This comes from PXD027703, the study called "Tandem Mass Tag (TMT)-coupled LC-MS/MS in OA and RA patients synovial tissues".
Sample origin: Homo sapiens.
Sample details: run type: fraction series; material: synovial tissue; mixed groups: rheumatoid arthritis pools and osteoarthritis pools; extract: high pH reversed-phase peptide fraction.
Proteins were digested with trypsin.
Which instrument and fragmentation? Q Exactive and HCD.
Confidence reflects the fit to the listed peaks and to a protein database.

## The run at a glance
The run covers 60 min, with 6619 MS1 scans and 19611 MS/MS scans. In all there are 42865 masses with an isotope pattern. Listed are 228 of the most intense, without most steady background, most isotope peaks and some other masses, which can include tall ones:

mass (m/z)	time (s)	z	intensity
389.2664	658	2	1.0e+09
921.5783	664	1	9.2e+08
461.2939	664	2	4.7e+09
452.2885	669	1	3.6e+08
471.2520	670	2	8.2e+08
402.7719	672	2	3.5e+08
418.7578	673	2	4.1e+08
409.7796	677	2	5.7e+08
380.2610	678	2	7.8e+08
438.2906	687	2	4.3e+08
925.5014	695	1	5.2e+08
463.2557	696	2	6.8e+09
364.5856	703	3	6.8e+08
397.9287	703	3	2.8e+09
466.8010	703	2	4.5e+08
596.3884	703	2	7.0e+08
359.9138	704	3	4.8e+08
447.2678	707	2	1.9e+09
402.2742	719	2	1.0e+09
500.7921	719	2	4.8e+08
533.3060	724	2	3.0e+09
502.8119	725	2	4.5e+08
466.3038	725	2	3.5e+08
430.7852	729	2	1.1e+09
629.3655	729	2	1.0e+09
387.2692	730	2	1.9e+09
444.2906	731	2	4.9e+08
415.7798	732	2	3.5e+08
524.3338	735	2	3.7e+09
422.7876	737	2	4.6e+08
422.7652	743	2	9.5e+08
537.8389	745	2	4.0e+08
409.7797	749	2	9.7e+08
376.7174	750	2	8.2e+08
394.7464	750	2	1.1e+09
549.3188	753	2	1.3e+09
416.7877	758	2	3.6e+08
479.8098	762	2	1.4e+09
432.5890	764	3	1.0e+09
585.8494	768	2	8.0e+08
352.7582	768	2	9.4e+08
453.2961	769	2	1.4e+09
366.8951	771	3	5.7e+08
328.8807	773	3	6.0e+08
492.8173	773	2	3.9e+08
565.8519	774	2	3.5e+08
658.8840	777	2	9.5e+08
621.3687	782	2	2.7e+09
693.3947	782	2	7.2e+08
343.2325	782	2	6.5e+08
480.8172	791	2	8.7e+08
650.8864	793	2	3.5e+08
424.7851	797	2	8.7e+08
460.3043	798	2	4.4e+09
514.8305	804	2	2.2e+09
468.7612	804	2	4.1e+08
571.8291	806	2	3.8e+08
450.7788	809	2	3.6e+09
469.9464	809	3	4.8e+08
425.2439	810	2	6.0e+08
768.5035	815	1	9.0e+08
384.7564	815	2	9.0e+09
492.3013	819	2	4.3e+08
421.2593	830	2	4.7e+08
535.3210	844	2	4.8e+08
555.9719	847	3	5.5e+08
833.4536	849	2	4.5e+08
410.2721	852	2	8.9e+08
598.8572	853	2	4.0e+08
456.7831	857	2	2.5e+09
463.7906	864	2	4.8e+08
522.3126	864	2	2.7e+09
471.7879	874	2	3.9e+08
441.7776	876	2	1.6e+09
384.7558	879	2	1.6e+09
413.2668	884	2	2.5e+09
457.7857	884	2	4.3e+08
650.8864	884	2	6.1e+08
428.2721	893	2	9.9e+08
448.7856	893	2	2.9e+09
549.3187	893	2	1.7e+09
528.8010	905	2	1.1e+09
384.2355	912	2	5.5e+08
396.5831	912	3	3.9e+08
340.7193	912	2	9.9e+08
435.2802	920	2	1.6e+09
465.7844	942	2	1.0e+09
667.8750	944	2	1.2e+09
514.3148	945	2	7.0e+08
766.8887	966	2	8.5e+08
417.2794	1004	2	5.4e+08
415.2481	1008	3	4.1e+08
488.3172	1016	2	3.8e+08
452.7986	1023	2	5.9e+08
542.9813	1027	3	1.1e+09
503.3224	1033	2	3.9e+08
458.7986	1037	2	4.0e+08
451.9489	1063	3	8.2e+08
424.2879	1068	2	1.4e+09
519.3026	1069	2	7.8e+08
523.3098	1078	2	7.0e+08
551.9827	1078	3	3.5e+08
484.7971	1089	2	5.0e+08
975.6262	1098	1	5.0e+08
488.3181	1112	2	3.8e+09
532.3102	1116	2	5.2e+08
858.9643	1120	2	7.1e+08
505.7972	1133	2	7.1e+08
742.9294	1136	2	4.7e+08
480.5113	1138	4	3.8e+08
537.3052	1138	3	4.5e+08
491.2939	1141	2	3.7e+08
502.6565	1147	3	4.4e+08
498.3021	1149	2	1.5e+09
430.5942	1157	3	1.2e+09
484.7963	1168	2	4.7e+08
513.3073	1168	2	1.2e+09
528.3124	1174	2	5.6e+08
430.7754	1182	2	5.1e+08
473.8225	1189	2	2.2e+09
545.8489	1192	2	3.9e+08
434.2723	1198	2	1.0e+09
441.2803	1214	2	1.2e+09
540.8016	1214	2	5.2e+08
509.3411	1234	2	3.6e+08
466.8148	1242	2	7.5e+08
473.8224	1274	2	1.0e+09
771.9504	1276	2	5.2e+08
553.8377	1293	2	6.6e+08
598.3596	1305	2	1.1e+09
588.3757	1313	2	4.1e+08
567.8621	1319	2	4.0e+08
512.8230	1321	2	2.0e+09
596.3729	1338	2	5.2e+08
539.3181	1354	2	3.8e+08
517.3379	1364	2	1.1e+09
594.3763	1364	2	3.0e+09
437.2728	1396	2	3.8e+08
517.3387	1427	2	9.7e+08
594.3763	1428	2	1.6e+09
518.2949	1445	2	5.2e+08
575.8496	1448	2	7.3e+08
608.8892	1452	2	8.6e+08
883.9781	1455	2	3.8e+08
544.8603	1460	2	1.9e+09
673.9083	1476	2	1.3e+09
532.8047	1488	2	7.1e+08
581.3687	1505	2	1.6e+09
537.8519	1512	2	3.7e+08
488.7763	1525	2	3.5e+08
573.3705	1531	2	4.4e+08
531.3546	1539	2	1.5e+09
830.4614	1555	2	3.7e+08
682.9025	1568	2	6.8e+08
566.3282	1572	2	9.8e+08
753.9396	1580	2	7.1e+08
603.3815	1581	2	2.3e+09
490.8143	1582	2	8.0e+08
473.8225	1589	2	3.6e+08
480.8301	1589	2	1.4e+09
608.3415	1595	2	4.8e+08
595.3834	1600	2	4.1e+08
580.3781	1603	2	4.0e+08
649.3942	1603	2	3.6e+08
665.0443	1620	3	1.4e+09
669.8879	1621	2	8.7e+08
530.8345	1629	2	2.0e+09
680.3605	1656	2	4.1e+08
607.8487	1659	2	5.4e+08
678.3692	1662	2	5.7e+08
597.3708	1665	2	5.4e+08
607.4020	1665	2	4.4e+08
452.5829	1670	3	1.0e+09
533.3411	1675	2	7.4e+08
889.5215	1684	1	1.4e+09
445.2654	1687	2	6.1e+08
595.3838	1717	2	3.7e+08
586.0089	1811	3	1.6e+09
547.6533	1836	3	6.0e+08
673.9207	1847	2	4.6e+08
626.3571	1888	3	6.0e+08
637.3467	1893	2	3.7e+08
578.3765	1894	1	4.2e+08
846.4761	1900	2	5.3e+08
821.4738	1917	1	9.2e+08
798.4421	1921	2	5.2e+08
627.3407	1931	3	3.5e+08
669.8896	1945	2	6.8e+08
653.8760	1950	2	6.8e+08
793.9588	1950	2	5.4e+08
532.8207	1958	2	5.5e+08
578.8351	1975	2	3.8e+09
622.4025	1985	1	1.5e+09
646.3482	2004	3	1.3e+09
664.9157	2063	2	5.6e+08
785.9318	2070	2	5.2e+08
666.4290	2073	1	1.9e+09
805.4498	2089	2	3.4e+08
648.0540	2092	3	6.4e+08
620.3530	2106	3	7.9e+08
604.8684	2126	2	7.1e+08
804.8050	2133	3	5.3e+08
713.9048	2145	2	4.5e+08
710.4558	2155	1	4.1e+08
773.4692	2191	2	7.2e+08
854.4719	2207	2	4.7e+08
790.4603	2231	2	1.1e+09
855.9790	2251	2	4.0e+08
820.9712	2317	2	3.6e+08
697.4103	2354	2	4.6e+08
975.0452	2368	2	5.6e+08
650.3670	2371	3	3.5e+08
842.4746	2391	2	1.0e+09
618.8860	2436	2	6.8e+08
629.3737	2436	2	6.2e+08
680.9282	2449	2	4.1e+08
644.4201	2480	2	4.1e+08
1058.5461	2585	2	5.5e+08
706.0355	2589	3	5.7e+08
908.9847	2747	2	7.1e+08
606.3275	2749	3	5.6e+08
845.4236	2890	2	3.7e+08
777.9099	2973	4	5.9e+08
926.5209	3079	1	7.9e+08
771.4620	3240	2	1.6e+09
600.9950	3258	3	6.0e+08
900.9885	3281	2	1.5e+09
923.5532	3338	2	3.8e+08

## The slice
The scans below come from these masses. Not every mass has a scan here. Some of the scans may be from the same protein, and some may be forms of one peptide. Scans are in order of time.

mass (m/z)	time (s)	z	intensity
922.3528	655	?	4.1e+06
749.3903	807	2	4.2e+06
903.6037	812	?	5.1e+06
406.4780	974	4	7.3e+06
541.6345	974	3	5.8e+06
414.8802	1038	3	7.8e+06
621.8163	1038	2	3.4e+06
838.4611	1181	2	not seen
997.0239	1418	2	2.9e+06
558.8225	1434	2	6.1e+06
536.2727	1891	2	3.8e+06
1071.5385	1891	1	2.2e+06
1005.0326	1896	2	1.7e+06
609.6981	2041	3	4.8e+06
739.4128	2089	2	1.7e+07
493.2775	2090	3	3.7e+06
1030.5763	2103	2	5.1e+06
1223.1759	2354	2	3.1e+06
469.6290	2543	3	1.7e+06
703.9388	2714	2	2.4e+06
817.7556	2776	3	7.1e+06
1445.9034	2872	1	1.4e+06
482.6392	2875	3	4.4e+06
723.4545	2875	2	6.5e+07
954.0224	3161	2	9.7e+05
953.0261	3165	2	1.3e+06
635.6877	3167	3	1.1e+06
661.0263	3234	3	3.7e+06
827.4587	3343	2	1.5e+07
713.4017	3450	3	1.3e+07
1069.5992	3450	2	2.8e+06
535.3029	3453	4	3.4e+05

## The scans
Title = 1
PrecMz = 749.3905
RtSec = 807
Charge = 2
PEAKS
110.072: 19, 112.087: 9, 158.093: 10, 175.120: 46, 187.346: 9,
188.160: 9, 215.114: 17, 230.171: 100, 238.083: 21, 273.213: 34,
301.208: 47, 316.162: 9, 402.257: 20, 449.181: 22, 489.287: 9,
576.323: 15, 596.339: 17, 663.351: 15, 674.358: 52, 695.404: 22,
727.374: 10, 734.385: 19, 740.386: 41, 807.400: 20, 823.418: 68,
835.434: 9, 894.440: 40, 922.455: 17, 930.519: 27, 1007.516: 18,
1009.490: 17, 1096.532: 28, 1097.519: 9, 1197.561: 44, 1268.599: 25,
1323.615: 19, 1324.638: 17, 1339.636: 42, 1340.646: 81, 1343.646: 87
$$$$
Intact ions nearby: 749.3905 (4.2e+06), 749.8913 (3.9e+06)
Candidate: [TMT6plex]-ATSSSSGSLSATGR, probability 0.99
Protein: Lamin-B2 (LMNB2, Q03252)
Ions assigned: 112.09 is R-17 immonium | 158.09 is y1-17 | 175.12 is y1 | 215.11 is y2-17 | 230.17 is tag ion | 273.21 is a1 | 301.21 is b1 | 316.16 is y3-17 | 402.26 is b2 | 489.29 is b3 | 576.32 is b4 | 663.35 is b5 | 674.36 is y7-17 | 740.39 is parent-18^2+ | 807.40 is b7 | 835.43 is y9 | 894.44 is b8 | 922.46 is y10 | 1007.52 is b9 | 1009.49 is y11 | 1096.53 is y12 | 1197.56 is y13

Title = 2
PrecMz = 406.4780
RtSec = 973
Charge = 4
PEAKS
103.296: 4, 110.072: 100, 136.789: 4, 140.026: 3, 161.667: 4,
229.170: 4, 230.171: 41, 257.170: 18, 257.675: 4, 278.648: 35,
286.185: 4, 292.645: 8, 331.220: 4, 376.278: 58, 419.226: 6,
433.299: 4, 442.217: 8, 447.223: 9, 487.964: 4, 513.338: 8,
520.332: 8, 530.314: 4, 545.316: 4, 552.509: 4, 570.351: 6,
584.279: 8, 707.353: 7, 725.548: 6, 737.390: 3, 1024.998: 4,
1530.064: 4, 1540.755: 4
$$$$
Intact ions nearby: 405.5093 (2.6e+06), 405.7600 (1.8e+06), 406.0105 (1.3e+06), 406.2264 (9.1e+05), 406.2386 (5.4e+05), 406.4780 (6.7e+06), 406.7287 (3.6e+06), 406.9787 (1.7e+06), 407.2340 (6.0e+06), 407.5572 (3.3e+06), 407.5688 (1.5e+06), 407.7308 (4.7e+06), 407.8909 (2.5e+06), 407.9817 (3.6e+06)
Candidate: [TMT6plex]-GC[Carbamidomethyl]HLEGVAGHK[TMT6plex], probability 0.99
Protein: Endoglin (ENG, P17813)
Ions assigned: 110.07 is H immonium | 230.17 is tag ion | 257.17 is y2^2+ | 292.65 is b3^2+ | 376.28 is y1 | 419.23 is a2 | 442.22 is b6^2+ | 447.22 is b2 | 513.34 is y2 | 570.35 is y3 | 584.28 is b3

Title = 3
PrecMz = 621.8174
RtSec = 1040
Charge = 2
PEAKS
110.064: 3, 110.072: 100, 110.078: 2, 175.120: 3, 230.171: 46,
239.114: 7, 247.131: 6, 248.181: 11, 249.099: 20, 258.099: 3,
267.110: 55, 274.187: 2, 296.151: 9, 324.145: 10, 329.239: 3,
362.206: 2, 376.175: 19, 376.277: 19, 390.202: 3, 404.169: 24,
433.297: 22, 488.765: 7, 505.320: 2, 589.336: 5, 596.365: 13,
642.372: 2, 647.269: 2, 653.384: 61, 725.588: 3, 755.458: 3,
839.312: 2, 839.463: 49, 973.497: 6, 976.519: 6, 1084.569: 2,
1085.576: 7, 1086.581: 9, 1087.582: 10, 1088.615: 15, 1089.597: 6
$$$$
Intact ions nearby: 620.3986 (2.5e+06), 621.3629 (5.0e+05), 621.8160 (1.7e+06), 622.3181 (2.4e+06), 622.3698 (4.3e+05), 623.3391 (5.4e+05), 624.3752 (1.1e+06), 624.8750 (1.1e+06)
Candidate: [Acetyl]-SHHWGYGK[TMT6plex], probability 0.99
Protein: Carbonic anhydrase 2 (CA2, P00918)
Ions assigned: 110.07 is H immonium | 230.17 is tag ion | 239.11 is a2 | 249.10 is b2-18 | 267.11 is b2 | 296.15 is internal HW-28 | 324.15 is internal HW | 376.18 is a3 | 376.28 is y1 | 404.17 is b3 | 433.30 is y2 | 488.77 is y6^2+ | 596.37 is y3 | 647.27 is b5 | 653.38 is y4 | 839.46 is y5 | 976.52 is y6

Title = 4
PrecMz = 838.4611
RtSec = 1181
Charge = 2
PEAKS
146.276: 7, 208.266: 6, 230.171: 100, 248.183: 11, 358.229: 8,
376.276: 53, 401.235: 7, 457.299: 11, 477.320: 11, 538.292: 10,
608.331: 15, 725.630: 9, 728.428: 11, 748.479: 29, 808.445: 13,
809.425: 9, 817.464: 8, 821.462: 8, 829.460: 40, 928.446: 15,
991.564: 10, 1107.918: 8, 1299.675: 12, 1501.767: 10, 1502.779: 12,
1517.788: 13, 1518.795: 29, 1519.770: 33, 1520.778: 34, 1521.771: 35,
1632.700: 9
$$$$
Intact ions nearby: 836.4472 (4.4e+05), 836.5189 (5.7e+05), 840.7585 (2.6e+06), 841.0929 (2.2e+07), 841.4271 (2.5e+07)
Candidate: [TMT6plex]-GNHFQDGTITK[TMT6plex], probability 0.80
Protein: CD180 antigen (CD180, Q99467), if the peptide is right
Ions assigned: 230.17 is tag ion | 376.28 is y1 | 401.24 is b2 | 477.32 is y2 | 538.29 is b3 | 748.48 is y5 | 829.46 is parent-18^2+ | 928.45 is b6 | 991.56 is y7

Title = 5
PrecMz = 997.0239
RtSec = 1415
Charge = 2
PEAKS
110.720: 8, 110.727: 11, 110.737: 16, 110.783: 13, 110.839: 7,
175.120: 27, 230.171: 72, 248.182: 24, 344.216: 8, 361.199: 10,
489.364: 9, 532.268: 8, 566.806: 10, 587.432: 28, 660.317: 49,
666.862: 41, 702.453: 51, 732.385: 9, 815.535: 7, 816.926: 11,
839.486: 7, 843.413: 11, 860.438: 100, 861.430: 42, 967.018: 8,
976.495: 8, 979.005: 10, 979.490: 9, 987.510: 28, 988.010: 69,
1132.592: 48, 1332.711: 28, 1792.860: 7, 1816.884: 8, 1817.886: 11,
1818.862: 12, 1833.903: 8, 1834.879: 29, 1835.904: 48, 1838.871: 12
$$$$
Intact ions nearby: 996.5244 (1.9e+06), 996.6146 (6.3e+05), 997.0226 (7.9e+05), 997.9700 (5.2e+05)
Candidate: [TMT6plex]-NNSDK[TMT6plex]DQSLGNWR isolated at M+1, probability 0.99
Protein: Lamin-B2 (LMNB2, Q03252)
Ions assigned: 175.12 is y1 | 230.17 is tag ion | 344.22 is b1 | 361.20 is y2 | 532.27 is y4 | 566.81 is b6^2+ | 660.32 is b4 | 666.86 is y9^2+ | 732.39 is y6 | 843.41 is y7-17 | 860.44 is y7 | 987.51 is parent-18^2+ | 988.01 is parent-17^2+ | 1132.59 is b6 | 1332.71 is y9 | 1817.89 is b12

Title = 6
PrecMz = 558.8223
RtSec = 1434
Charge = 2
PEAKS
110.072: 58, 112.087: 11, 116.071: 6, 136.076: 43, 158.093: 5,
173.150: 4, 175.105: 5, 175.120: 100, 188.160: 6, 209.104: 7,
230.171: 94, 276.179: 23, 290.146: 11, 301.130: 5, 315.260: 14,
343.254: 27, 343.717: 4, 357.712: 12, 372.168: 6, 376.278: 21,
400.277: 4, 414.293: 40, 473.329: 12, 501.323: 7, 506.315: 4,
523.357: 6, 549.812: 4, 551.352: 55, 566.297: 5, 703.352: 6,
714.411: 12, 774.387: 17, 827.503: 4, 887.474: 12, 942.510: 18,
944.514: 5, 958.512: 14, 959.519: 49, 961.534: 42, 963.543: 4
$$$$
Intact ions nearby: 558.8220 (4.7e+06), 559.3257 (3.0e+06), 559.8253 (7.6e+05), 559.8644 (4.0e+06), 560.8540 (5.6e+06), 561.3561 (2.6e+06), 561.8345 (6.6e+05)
Candidate: [TMT6plex]-LAHYIDR, probability 0.98
Protein: Lamin-B2 (LMNB2, Q03252) (or a close relative)
Ions assigned: 110.07 is H immonium | 112.09 is R-17 immonium | 136.08 is Y immonium | 158.09 is y1-17 | 175.12 is y1 | 209.10 is internal AH | 230.17 is tag ion | 290.15 is y2 | 301.13 is internal HY | 315.26 is a1 | 343.25 is b1 | 357.71 is b4^2+ | 372.17 is internal AHY | 414.29 is b2 | 523.36 is a3 | 549.81 is parent-18^2+ | 551.35 is b3 | 566.30 is y4 | 703.35 is y5 | 714.41 is b4 | 774.39 is y6 | 827.50 is b5 | 942.51 is b6

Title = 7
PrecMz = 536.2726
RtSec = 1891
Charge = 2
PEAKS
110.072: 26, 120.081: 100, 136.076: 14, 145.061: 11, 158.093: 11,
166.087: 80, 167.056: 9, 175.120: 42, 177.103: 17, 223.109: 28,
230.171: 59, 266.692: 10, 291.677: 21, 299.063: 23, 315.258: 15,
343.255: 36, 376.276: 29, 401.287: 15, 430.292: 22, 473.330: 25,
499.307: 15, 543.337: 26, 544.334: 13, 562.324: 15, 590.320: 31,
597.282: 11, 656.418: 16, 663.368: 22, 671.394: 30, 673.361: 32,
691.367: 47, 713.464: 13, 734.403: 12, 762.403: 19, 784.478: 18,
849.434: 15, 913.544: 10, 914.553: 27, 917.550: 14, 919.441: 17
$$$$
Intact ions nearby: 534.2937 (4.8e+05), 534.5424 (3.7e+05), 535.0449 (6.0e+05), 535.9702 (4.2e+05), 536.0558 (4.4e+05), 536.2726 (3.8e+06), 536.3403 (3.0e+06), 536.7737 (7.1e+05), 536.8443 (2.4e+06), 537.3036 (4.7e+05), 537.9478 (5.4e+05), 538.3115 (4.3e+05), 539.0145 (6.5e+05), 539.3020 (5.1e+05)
Candidate: [TMT6plex]-LSC[Carbamidomethyl]TASGF, probability 0.99
Protein: Immunoglobulin heavy variable 3-49 (IGHV3-49, A0A0A0MS15)
Ions assigned: 120.08 is F immonium | 145.06 is internal SG | 166.09 is y1 | 223.11 is y2 | 230.17 is tag ion | 315.26 is a1 | 343.26 is b1 | 430.29 is b2 | 562.32 is a3 | 590.32 is b3 | 663.37 is a4 | 673.36 is b4-18 | 691.37 is b4 | 762.40 is b5 | 849.43 is b6

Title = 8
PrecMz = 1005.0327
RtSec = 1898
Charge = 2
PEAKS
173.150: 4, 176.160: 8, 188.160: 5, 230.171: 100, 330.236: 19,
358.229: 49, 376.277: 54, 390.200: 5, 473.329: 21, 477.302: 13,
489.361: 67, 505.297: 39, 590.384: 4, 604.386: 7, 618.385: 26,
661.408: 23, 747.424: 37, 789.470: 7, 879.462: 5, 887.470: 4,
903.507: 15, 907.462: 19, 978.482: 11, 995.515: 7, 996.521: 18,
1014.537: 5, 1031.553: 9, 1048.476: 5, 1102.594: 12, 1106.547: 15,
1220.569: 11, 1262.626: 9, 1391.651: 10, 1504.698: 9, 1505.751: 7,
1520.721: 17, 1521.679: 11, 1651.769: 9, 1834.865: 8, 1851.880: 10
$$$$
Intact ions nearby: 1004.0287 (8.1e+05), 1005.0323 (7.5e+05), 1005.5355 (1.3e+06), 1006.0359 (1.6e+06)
Candidate: [TMT6plex]-QFLEC[Carbamidomethyl]AQNQGDIK[TMT6plex], probability 0.99
Protein: Coiled-coil-helix-coiled-coil-helix domain-containing protein 2 (CHCHD2, Q9Y6H1) (or a close relative)
Ions assigned: 230.17 is tag ion | 330.24 is a1 | 358.23 is b1 | 376.28 is y1 | 390.20 is internal FLE | 477.30 is a2 | 489.36 is y2 | 505.30 is b2 | 590.38 is a3 | 604.39 is y3 | 618.39 is b3 | 661.41 is y4 | 747.42 is b4 | 789.47 is y5 | 879.46 is a5 | 903.51 is y6 | 907.46 is b5 | 978.48 is b6 | 996.52 is parent-17^2+ | 1014.54 is y7-17 | 1031.55 is y7 | 1102.59 is y8 | 1106.55 is b7 | 1220.57 is b8 | 1262.63 is y9 | 1391.65 is y10 | 1520.72 is b11

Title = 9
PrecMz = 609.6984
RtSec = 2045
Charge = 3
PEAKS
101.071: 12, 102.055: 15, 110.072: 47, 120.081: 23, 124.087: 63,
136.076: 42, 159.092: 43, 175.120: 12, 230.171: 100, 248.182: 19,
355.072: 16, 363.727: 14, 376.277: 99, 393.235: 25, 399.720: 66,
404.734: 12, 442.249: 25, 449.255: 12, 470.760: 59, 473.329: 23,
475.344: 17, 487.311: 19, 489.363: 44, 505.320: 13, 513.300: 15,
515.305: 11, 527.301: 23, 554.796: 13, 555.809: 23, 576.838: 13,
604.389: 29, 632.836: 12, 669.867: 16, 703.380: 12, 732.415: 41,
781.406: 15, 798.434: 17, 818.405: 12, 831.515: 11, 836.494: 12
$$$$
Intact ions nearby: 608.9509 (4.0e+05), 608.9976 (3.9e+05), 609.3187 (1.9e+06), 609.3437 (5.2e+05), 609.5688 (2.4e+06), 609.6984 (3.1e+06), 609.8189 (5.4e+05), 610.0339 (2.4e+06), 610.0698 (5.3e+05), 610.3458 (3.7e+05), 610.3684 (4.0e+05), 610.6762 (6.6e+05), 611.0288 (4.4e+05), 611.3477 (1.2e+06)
Candidate: [TMT6plex]-ARPEDVVNLDLK[TMT6plex], probability 0.99
Protein: Beta-parvin (PARVB, Q9HBI1)
Ions assigned: 102.06 is E immonium | 230.17 is tag ion | 376.28 is y1 | 399.72 is b5^2+ | 449.26 is b6^2+ | 489.36 is y2 | 555.81 is b8^2+ | 604.39 is y3 | 669.87 is b10^2+ | 781.41 is b5-17 | 798.43 is b5 | 831.52 is y5

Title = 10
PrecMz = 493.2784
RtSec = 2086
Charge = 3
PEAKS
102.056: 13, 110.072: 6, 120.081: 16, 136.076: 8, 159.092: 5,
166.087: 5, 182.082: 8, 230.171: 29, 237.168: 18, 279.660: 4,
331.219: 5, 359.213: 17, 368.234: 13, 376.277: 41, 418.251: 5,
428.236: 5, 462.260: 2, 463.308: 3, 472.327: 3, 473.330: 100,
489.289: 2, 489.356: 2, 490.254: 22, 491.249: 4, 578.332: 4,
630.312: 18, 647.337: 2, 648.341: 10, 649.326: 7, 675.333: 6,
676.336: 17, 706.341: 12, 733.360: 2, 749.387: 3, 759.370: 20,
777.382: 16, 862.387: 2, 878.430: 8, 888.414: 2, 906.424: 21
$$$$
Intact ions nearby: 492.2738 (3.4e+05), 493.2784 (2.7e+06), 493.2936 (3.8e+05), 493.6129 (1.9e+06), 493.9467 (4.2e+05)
Candidate: [TMT6plex]-EMWTEVPK[TMT6plex], probability 0.99
Protein: Small nuclear ribonucleoprotein Sm D2 (SNRPD2, P62316)
Ions assigned: 102.06 is E immonium | 159.09 is W immonium | 230.17 is tag ion | 237.17 is y2^2+ | 331.22 is a1 | 359.21 is b1 | 376.28 is y1 | 462.26 is a2 | 473.33 is y2 | 490.25 is b2 | 648.34 is a3 | 676.34 is b3 | 749.39 is a4 | 759.37 is b4-18 | 777.38 is b4 | 878.43 is a5 | 888.41 is b5-18 | 906.42 is b5

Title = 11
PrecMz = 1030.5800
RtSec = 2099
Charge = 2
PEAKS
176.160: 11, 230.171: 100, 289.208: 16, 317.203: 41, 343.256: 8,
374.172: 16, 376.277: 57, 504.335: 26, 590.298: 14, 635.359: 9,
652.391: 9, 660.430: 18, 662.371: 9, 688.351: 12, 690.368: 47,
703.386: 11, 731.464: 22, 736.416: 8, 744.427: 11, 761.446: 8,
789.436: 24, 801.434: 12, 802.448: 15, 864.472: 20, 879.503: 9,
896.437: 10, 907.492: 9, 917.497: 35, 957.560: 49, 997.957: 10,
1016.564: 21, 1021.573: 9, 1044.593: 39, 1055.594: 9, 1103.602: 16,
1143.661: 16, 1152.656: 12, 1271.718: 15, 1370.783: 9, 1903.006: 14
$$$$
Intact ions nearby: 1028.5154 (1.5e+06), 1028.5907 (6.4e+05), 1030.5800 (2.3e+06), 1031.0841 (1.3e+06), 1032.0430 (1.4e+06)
Candidate: [TMT6plex]-SPFEVQVSPEAGVQK[TMT6plex], probability 0.99
Protein: Filamin-C (FLNC, Q14315)
Ions assigned: 230.17 is tag ion | 289.21 is a1 | 317.20 is b1 | 374.17 is internal PFE | 376.28 is y1 | 504.34 is y2 | 660.43 is y4 | 662.37 is a4 | 690.37 is b4 | 731.46 is y5 | 761.45 is a5 | 789.44 is b5 | 917.50 is b6 | 957.56 is y7 | 1016.56 is b7 | 1021.57 is parent-18^2+ | 1044.59 is y8 | 1103.60 is b8 | 1143.66 is y9 | 1271.72 is y10 | 1370.78 is y11
Probable co-eluting peptide: [TMT6plex]-LLQC[Carbamidomethyl]YPPPEDAAVK[TMT6plex]/2 at m/z 1030.07, with 744.43 is b4 | 907.49 is b5 | 1055.59 is y8 | 1152.66 is y9

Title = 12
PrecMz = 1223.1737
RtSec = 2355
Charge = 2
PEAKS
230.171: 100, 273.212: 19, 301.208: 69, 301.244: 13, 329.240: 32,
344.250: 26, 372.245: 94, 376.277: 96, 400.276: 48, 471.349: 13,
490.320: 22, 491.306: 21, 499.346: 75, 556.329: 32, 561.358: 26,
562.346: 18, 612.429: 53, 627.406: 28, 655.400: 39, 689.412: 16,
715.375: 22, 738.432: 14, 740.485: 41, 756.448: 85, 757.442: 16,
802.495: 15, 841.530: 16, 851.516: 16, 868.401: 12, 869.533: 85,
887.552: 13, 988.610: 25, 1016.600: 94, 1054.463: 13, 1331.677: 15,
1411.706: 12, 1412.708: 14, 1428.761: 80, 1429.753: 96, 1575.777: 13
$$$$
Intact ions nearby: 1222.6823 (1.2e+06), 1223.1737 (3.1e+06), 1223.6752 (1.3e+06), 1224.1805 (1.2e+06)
Candidate: [TMT6plex]-AAPSVTLFPPSSEELQANK[TMT6plex] isolated at M+1, probability 0.45
Protein: Immunoglobulin lambda constant 2 (IGLC2, P0DOY2) (or a close relative), if the peptide is right
Ions assigned: 230.17 is tag ion | 273.21 is a1 | 301.21 is b1 | 344.25 is a2 | 372.25 is b2 | 376.28 is y1 | 490.32 is y2 | 556.33 is b4 | 561.36 is y3 | 627.41 is a5 | 655.40 is b5 | 689.41 is y4 | 738.43 is b6-18 | 756.45 is b6 | 802.50 is y5 | 841.53 is a7 | 851.52 is b7-18 | 869.53 is b7 | 988.61 is a8 | 1016.60 is b8 | 1428.76 is y11 | 1429.75 is y11 iso1

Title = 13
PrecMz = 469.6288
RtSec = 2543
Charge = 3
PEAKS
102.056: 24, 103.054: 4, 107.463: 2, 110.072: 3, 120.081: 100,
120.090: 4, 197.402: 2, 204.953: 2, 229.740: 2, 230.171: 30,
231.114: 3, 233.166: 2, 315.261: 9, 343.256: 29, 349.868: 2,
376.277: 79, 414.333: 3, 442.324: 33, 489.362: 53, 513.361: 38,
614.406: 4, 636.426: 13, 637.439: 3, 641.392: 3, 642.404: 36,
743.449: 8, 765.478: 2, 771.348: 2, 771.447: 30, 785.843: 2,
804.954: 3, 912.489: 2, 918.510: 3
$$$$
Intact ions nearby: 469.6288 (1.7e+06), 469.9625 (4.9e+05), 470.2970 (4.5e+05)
Candidate: [TMT6plex]-IVAEEFLK[TMT6plex], probability 0.99
Protein: Actin-related protein 2/3 complex subunit 4 (ARPC4, P59998)
Ions assigned: 102.06 is E immonium | 120.08 is F immonium | 230.17 is tag ion | 315.26 is a1 | 343.26 is b1 | 376.28 is y1 | 414.33 is a2 | 442.32 is b2 | 489.36 is y2 | 513.36 is b3 | 614.41 is a4 | 636.43 is y3 | 642.40 is b4 | 743.45 is a5 | 765.48 is y4 | 771.45 is b5 | 918.51 is b6

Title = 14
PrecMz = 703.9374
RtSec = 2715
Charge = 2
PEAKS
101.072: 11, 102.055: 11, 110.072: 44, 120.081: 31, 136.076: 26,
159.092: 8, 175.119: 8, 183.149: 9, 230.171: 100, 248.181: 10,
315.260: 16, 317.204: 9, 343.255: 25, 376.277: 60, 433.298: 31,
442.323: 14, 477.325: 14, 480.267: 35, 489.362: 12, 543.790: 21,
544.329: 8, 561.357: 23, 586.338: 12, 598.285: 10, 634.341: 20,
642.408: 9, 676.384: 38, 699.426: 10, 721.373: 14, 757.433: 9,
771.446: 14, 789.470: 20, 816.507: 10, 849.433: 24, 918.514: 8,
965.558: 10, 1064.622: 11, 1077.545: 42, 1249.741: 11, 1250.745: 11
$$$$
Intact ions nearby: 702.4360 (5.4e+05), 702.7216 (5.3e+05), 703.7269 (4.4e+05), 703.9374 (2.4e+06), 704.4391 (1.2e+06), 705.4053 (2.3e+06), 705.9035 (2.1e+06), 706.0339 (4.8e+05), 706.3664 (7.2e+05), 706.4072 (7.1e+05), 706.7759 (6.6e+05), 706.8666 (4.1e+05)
The same neutral mass as scan 13, at another charge, but 3 min later. Shared peaks include that scan's b1, b2, b4, b5, b6, y1 and y2.
Candidate: [TMT6plex]-IVAEEFLK[TMT6plex], probability 0.99
Protein: Actin-related protein 2/3 complex subunit 4 (ARPC4, P59998)
Ions assigned: 102.06 is E immonium | 120.08 is F immonium | 230.17 is tag ion | 315.26 is a1 | 343.26 is b1 | 376.28 is y1 | 442.32 is b2 | 489.36 is y2 | 642.41 is b4 | 771.45 is b5 | 918.51 is b6 | 965.56 is y6 | 1064.62 is y7

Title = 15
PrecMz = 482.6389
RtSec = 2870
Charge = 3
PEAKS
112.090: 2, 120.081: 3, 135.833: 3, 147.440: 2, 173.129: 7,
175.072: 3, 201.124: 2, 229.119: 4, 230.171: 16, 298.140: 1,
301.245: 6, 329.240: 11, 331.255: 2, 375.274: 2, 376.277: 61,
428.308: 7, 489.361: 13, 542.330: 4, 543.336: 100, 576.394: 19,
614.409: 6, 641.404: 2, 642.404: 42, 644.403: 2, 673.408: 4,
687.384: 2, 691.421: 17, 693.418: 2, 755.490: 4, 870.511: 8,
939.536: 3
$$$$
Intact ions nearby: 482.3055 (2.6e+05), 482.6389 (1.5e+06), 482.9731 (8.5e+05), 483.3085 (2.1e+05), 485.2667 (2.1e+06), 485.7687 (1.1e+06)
Candidate: [TMT6plex]-VVDVLDSIK[TMT6plex], probability 0.99
Protein: Carbonic anhydrase 2 (CA2, P00918)
Ions assigned: 173.13 is internal SI-28 | 201.12 is internal SI | 229.12 is internal LD | 230.17 is tag ion | 301.25 is a1 | 329.24 is b1 | 376.28 is y1 | 428.31 is b2 | 489.36 is y2 | 543.34 is b3 | 576.39 is y3 | 614.41 is a4 | 642.40 is b4 | 673.41 is y4-18 | 691.42 is y4 | 755.49 is b5 | 870.51 is b6 | 939.54 is b7-18

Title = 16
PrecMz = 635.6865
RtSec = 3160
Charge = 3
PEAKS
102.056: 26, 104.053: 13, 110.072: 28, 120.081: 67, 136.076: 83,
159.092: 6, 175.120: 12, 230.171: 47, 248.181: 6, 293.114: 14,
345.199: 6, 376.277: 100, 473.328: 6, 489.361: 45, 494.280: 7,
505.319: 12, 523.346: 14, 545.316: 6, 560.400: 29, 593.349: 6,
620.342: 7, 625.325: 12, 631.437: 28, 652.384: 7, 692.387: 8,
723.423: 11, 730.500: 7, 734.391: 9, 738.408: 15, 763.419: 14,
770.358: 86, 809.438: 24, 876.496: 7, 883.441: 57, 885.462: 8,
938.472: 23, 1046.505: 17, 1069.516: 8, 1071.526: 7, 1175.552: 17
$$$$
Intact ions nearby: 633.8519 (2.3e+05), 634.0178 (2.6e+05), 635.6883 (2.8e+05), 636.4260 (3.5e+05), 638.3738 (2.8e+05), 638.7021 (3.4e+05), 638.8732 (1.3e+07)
Candidate: [TMT6plex]-DFYDIYEVAALK[TMT6plex], probability 0.99
Protein: Two pore channel protein 1 (TPCN1, Q9ULQ1)
Ions assigned: 102.06 is E immonium | 120.08 is F immonium | 136.08 is Y immonium | 230.17 is tag ion | 293.11 is internal YE | 345.20 is b1 | 376.28 is y1 | 489.36 is y2 | 560.40 is y3 | 631.44 is y4 | 730.50 is y5 | 770.36 is b4 | 883.44 is b5 | 1046.51 is b6 | 1175.55 is b7

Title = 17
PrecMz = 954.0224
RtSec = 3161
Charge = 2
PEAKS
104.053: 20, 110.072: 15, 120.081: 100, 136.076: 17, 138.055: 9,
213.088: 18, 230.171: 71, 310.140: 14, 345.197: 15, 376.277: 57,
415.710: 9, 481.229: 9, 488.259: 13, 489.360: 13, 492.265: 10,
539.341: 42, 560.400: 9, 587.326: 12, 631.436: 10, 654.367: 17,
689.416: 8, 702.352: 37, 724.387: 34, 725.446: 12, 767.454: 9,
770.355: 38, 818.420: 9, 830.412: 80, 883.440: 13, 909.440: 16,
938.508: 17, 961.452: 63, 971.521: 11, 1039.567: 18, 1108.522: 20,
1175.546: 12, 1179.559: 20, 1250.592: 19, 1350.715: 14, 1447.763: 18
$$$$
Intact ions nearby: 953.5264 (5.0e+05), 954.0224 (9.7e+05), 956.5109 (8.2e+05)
Candidate: [TMT6plex]-DFYDIYEVAALK[TMT6plex] isolated at M+2, probability 0.90
Protein: Two pore channel protein 1 (TPCN1, Q9ULQ1)
Ions assigned: 120.08 is F immonium | 136.08 is Y immonium | 230.17 is tag ion | 345.20 is b1 | 376.28 is y1 | 489.36 is y2 | 492.27 is b2 | 560.40 is y3 | 631.44 is y4 | 770.36 is b4 | 883.44 is b5 | 1175.55 is b7

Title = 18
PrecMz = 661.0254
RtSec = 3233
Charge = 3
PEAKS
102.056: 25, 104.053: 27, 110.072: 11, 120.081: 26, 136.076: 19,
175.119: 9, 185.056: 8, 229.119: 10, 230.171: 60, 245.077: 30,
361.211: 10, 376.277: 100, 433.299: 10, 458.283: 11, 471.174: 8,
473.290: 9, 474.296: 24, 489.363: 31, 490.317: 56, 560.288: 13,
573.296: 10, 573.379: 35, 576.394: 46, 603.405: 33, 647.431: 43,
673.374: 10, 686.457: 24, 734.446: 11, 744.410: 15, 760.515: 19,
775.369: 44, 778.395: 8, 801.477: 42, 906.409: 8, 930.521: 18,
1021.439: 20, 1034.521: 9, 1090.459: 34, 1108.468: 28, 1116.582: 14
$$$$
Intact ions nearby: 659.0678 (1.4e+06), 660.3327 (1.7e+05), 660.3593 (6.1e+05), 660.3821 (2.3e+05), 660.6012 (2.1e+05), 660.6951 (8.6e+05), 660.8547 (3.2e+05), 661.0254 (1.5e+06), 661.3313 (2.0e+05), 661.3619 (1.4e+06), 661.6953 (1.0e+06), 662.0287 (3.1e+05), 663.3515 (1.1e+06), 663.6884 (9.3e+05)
Candidate: [TMT6plex]-DLN[Deamidated]SDMDSILASLK[TMT6plex], probability 0.95
Protein: Trifunctional enzyme subunit alpha, mitochondrial (HADHA, P40939)
Ions assigned: 104.05 is M immonium | 229.12 is internal LN[Deamidated] | 230.17 is tag ion | 376.28 is y1 | 458.28 is b2 | 489.36 is y2 | 576.39 is y3 | 647.43 is y4 | 760.52 is y5 | 775.37 is b5 | 906.41 is b6 | 1021.44 is b7 | 1090.46 is b8-18 | 1108.47 is b8

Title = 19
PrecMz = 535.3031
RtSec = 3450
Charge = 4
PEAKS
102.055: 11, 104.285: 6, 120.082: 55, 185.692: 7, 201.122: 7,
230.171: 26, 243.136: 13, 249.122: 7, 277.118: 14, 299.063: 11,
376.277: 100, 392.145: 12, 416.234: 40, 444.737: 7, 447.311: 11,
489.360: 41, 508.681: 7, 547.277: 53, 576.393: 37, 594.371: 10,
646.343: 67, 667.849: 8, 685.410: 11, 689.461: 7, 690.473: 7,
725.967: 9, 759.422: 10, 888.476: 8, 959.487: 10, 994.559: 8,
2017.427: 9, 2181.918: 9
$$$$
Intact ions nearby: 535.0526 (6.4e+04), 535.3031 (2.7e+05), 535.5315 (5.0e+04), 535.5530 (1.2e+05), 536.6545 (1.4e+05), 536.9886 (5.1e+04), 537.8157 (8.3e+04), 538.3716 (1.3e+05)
Candidate: [TMT6plex]-ADMVIEAVFEDLSLK[TMT6plex], probability 0.99
Protein: Trifunctional enzyme subunit alpha, mitochondrial (HADHA, P40939)
Ions assigned: 102.06 is E immonium | 120.08 is F immonium | 201.12 is internal LS | 230.17 is tag ion | 243.14 is internal IE | 249.12 is internal FE-28 | 277.12 is internal FE | 376.28 is y1 | 392.15 is internal FED | 416.23 is b2 | 489.36 is y2 | 547.28 is b3 | 576.39 is y3 | 646.34 is b4 | 759.42 is b5 | 888.48 is b6

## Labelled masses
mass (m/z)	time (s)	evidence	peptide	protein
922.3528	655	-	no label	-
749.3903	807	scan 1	[TMT6plex]-ATSSSSGSLSATGR	LMNB2
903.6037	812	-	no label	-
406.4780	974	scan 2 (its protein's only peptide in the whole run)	[TMT6plex]-GC[Carbamidomethyl]HLEGVAGHK[TMT6plex]	ENG (rests on one peptide)
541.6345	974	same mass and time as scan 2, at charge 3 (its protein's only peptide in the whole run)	[TMT6plex]-GC[Carbamidomethyl]HLEGVAGHK[TMT6plex]	ENG (rests on one peptide)
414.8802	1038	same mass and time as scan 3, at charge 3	[Acetyl]-SHHWGYGK[TMT6plex]	CA2
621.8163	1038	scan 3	[Acetyl]-SHHWGYGK[TMT6plex]	CA2
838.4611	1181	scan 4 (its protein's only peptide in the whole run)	[TMT6plex]-GNHFQDGTITK[TMT6plex] (uncertain)	CD180, if the peptide is right (rests on one peptide)
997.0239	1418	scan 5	[TMT6plex]-NNSDK[TMT6plex]DQSLGNWR isolated at M+1	LMNB2
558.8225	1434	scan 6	[TMT6plex]-LAHYIDR	LMNB2 (or a close relative)
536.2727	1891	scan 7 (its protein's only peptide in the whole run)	[TMT6plex]-LSC[Carbamidomethyl]TASGF	IGHV3-49 (rests on one peptide)
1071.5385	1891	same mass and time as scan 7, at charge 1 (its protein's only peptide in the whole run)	[TMT6plex]-LSC[Carbamidomethyl]TASGF	IGHV3-49 (rests on one peptide)
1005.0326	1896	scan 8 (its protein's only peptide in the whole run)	[TMT6plex]-QFLEC[Carbamidomethyl]AQNQGDIK[TMT6plex]	CHCHD2 (or a close relative) (rests on one peptide)
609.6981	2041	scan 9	[TMT6plex]-ARPEDVVNLDLK[TMT6plex]	PARVB
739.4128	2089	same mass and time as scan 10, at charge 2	[TMT6plex]-EMWTEVPK[TMT6plex]	SNRPD2
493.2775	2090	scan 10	[TMT6plex]-EMWTEVPK[TMT6plex]	SNRPD2
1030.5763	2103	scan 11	[TMT6plex]-SPFEVQVSPEAGVQK[TMT6plex]	FLNC
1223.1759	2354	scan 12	[TMT6plex]-AAPSVTLFPPSSEELQANK[TMT6plex] isolated at M+1 (only a guess)	IGLC2 (or a close relative), if the peptide is right
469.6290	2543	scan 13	[TMT6plex]-IVAEEFLK[TMT6plex]	ARPC4
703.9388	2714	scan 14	[TMT6plex]-IVAEEFLK[TMT6plex]	ARPC4
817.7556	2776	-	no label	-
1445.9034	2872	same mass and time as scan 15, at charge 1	[TMT6plex]-VVDVLDSIK[TMT6plex]	CA2
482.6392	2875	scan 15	[TMT6plex]-VVDVLDSIK[TMT6plex]	CA2
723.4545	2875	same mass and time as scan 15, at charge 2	[TMT6plex]-VVDVLDSIK[TMT6plex]	CA2
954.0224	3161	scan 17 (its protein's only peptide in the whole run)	[TMT6plex]-DFYDIYEVAALK[TMT6plex] isolated at M+2	TPCN1 (rests on one peptide)
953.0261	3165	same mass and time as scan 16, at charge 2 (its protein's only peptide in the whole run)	[TMT6plex]-DFYDIYEVAALK[TMT6plex]	TPCN1 (rests on one peptide)
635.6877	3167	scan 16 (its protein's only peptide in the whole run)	[TMT6plex]-DFYDIYEVAALK[TMT6plex]	TPCN1 (rests on one peptide)
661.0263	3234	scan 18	[TMT6plex]-DLN[Deamidated]SDMDSILASLK[TMT6plex]	HADHA
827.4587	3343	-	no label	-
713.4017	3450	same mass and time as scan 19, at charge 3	[TMT6plex]-ADMVIEAVFEDLSLK[TMT6plex]	HADHA
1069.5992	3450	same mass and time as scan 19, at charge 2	[TMT6plex]-ADMVIEAVFEDLSLK[TMT6plex]	HADHA
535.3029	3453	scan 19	[TMT6plex]-ADMVIEAVFEDLSLK[TMT6plex]	HADHA

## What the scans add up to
- Scans 1, 5 and 6: 3 peptides of Lamin-B2 (LMNB2, Q03252). These scans cover residues 57-63, 417-430 and 490-502 of its 620 residues. 1 of the peptides could also come from a close relative.
- Scans 3 and 15: 2 peptides of Carbonic anhydrase 2 (CA2, P00918). These scans cover residues 2-9 and 159-167 of its 260 residues.
- Scans 18 and 19: 2 peptides of Trifunctional enzyme subunit alpha, mitochondrial (HADHA, P40939). These scans cover residues 441-455 and 647-660 of its 763 residues.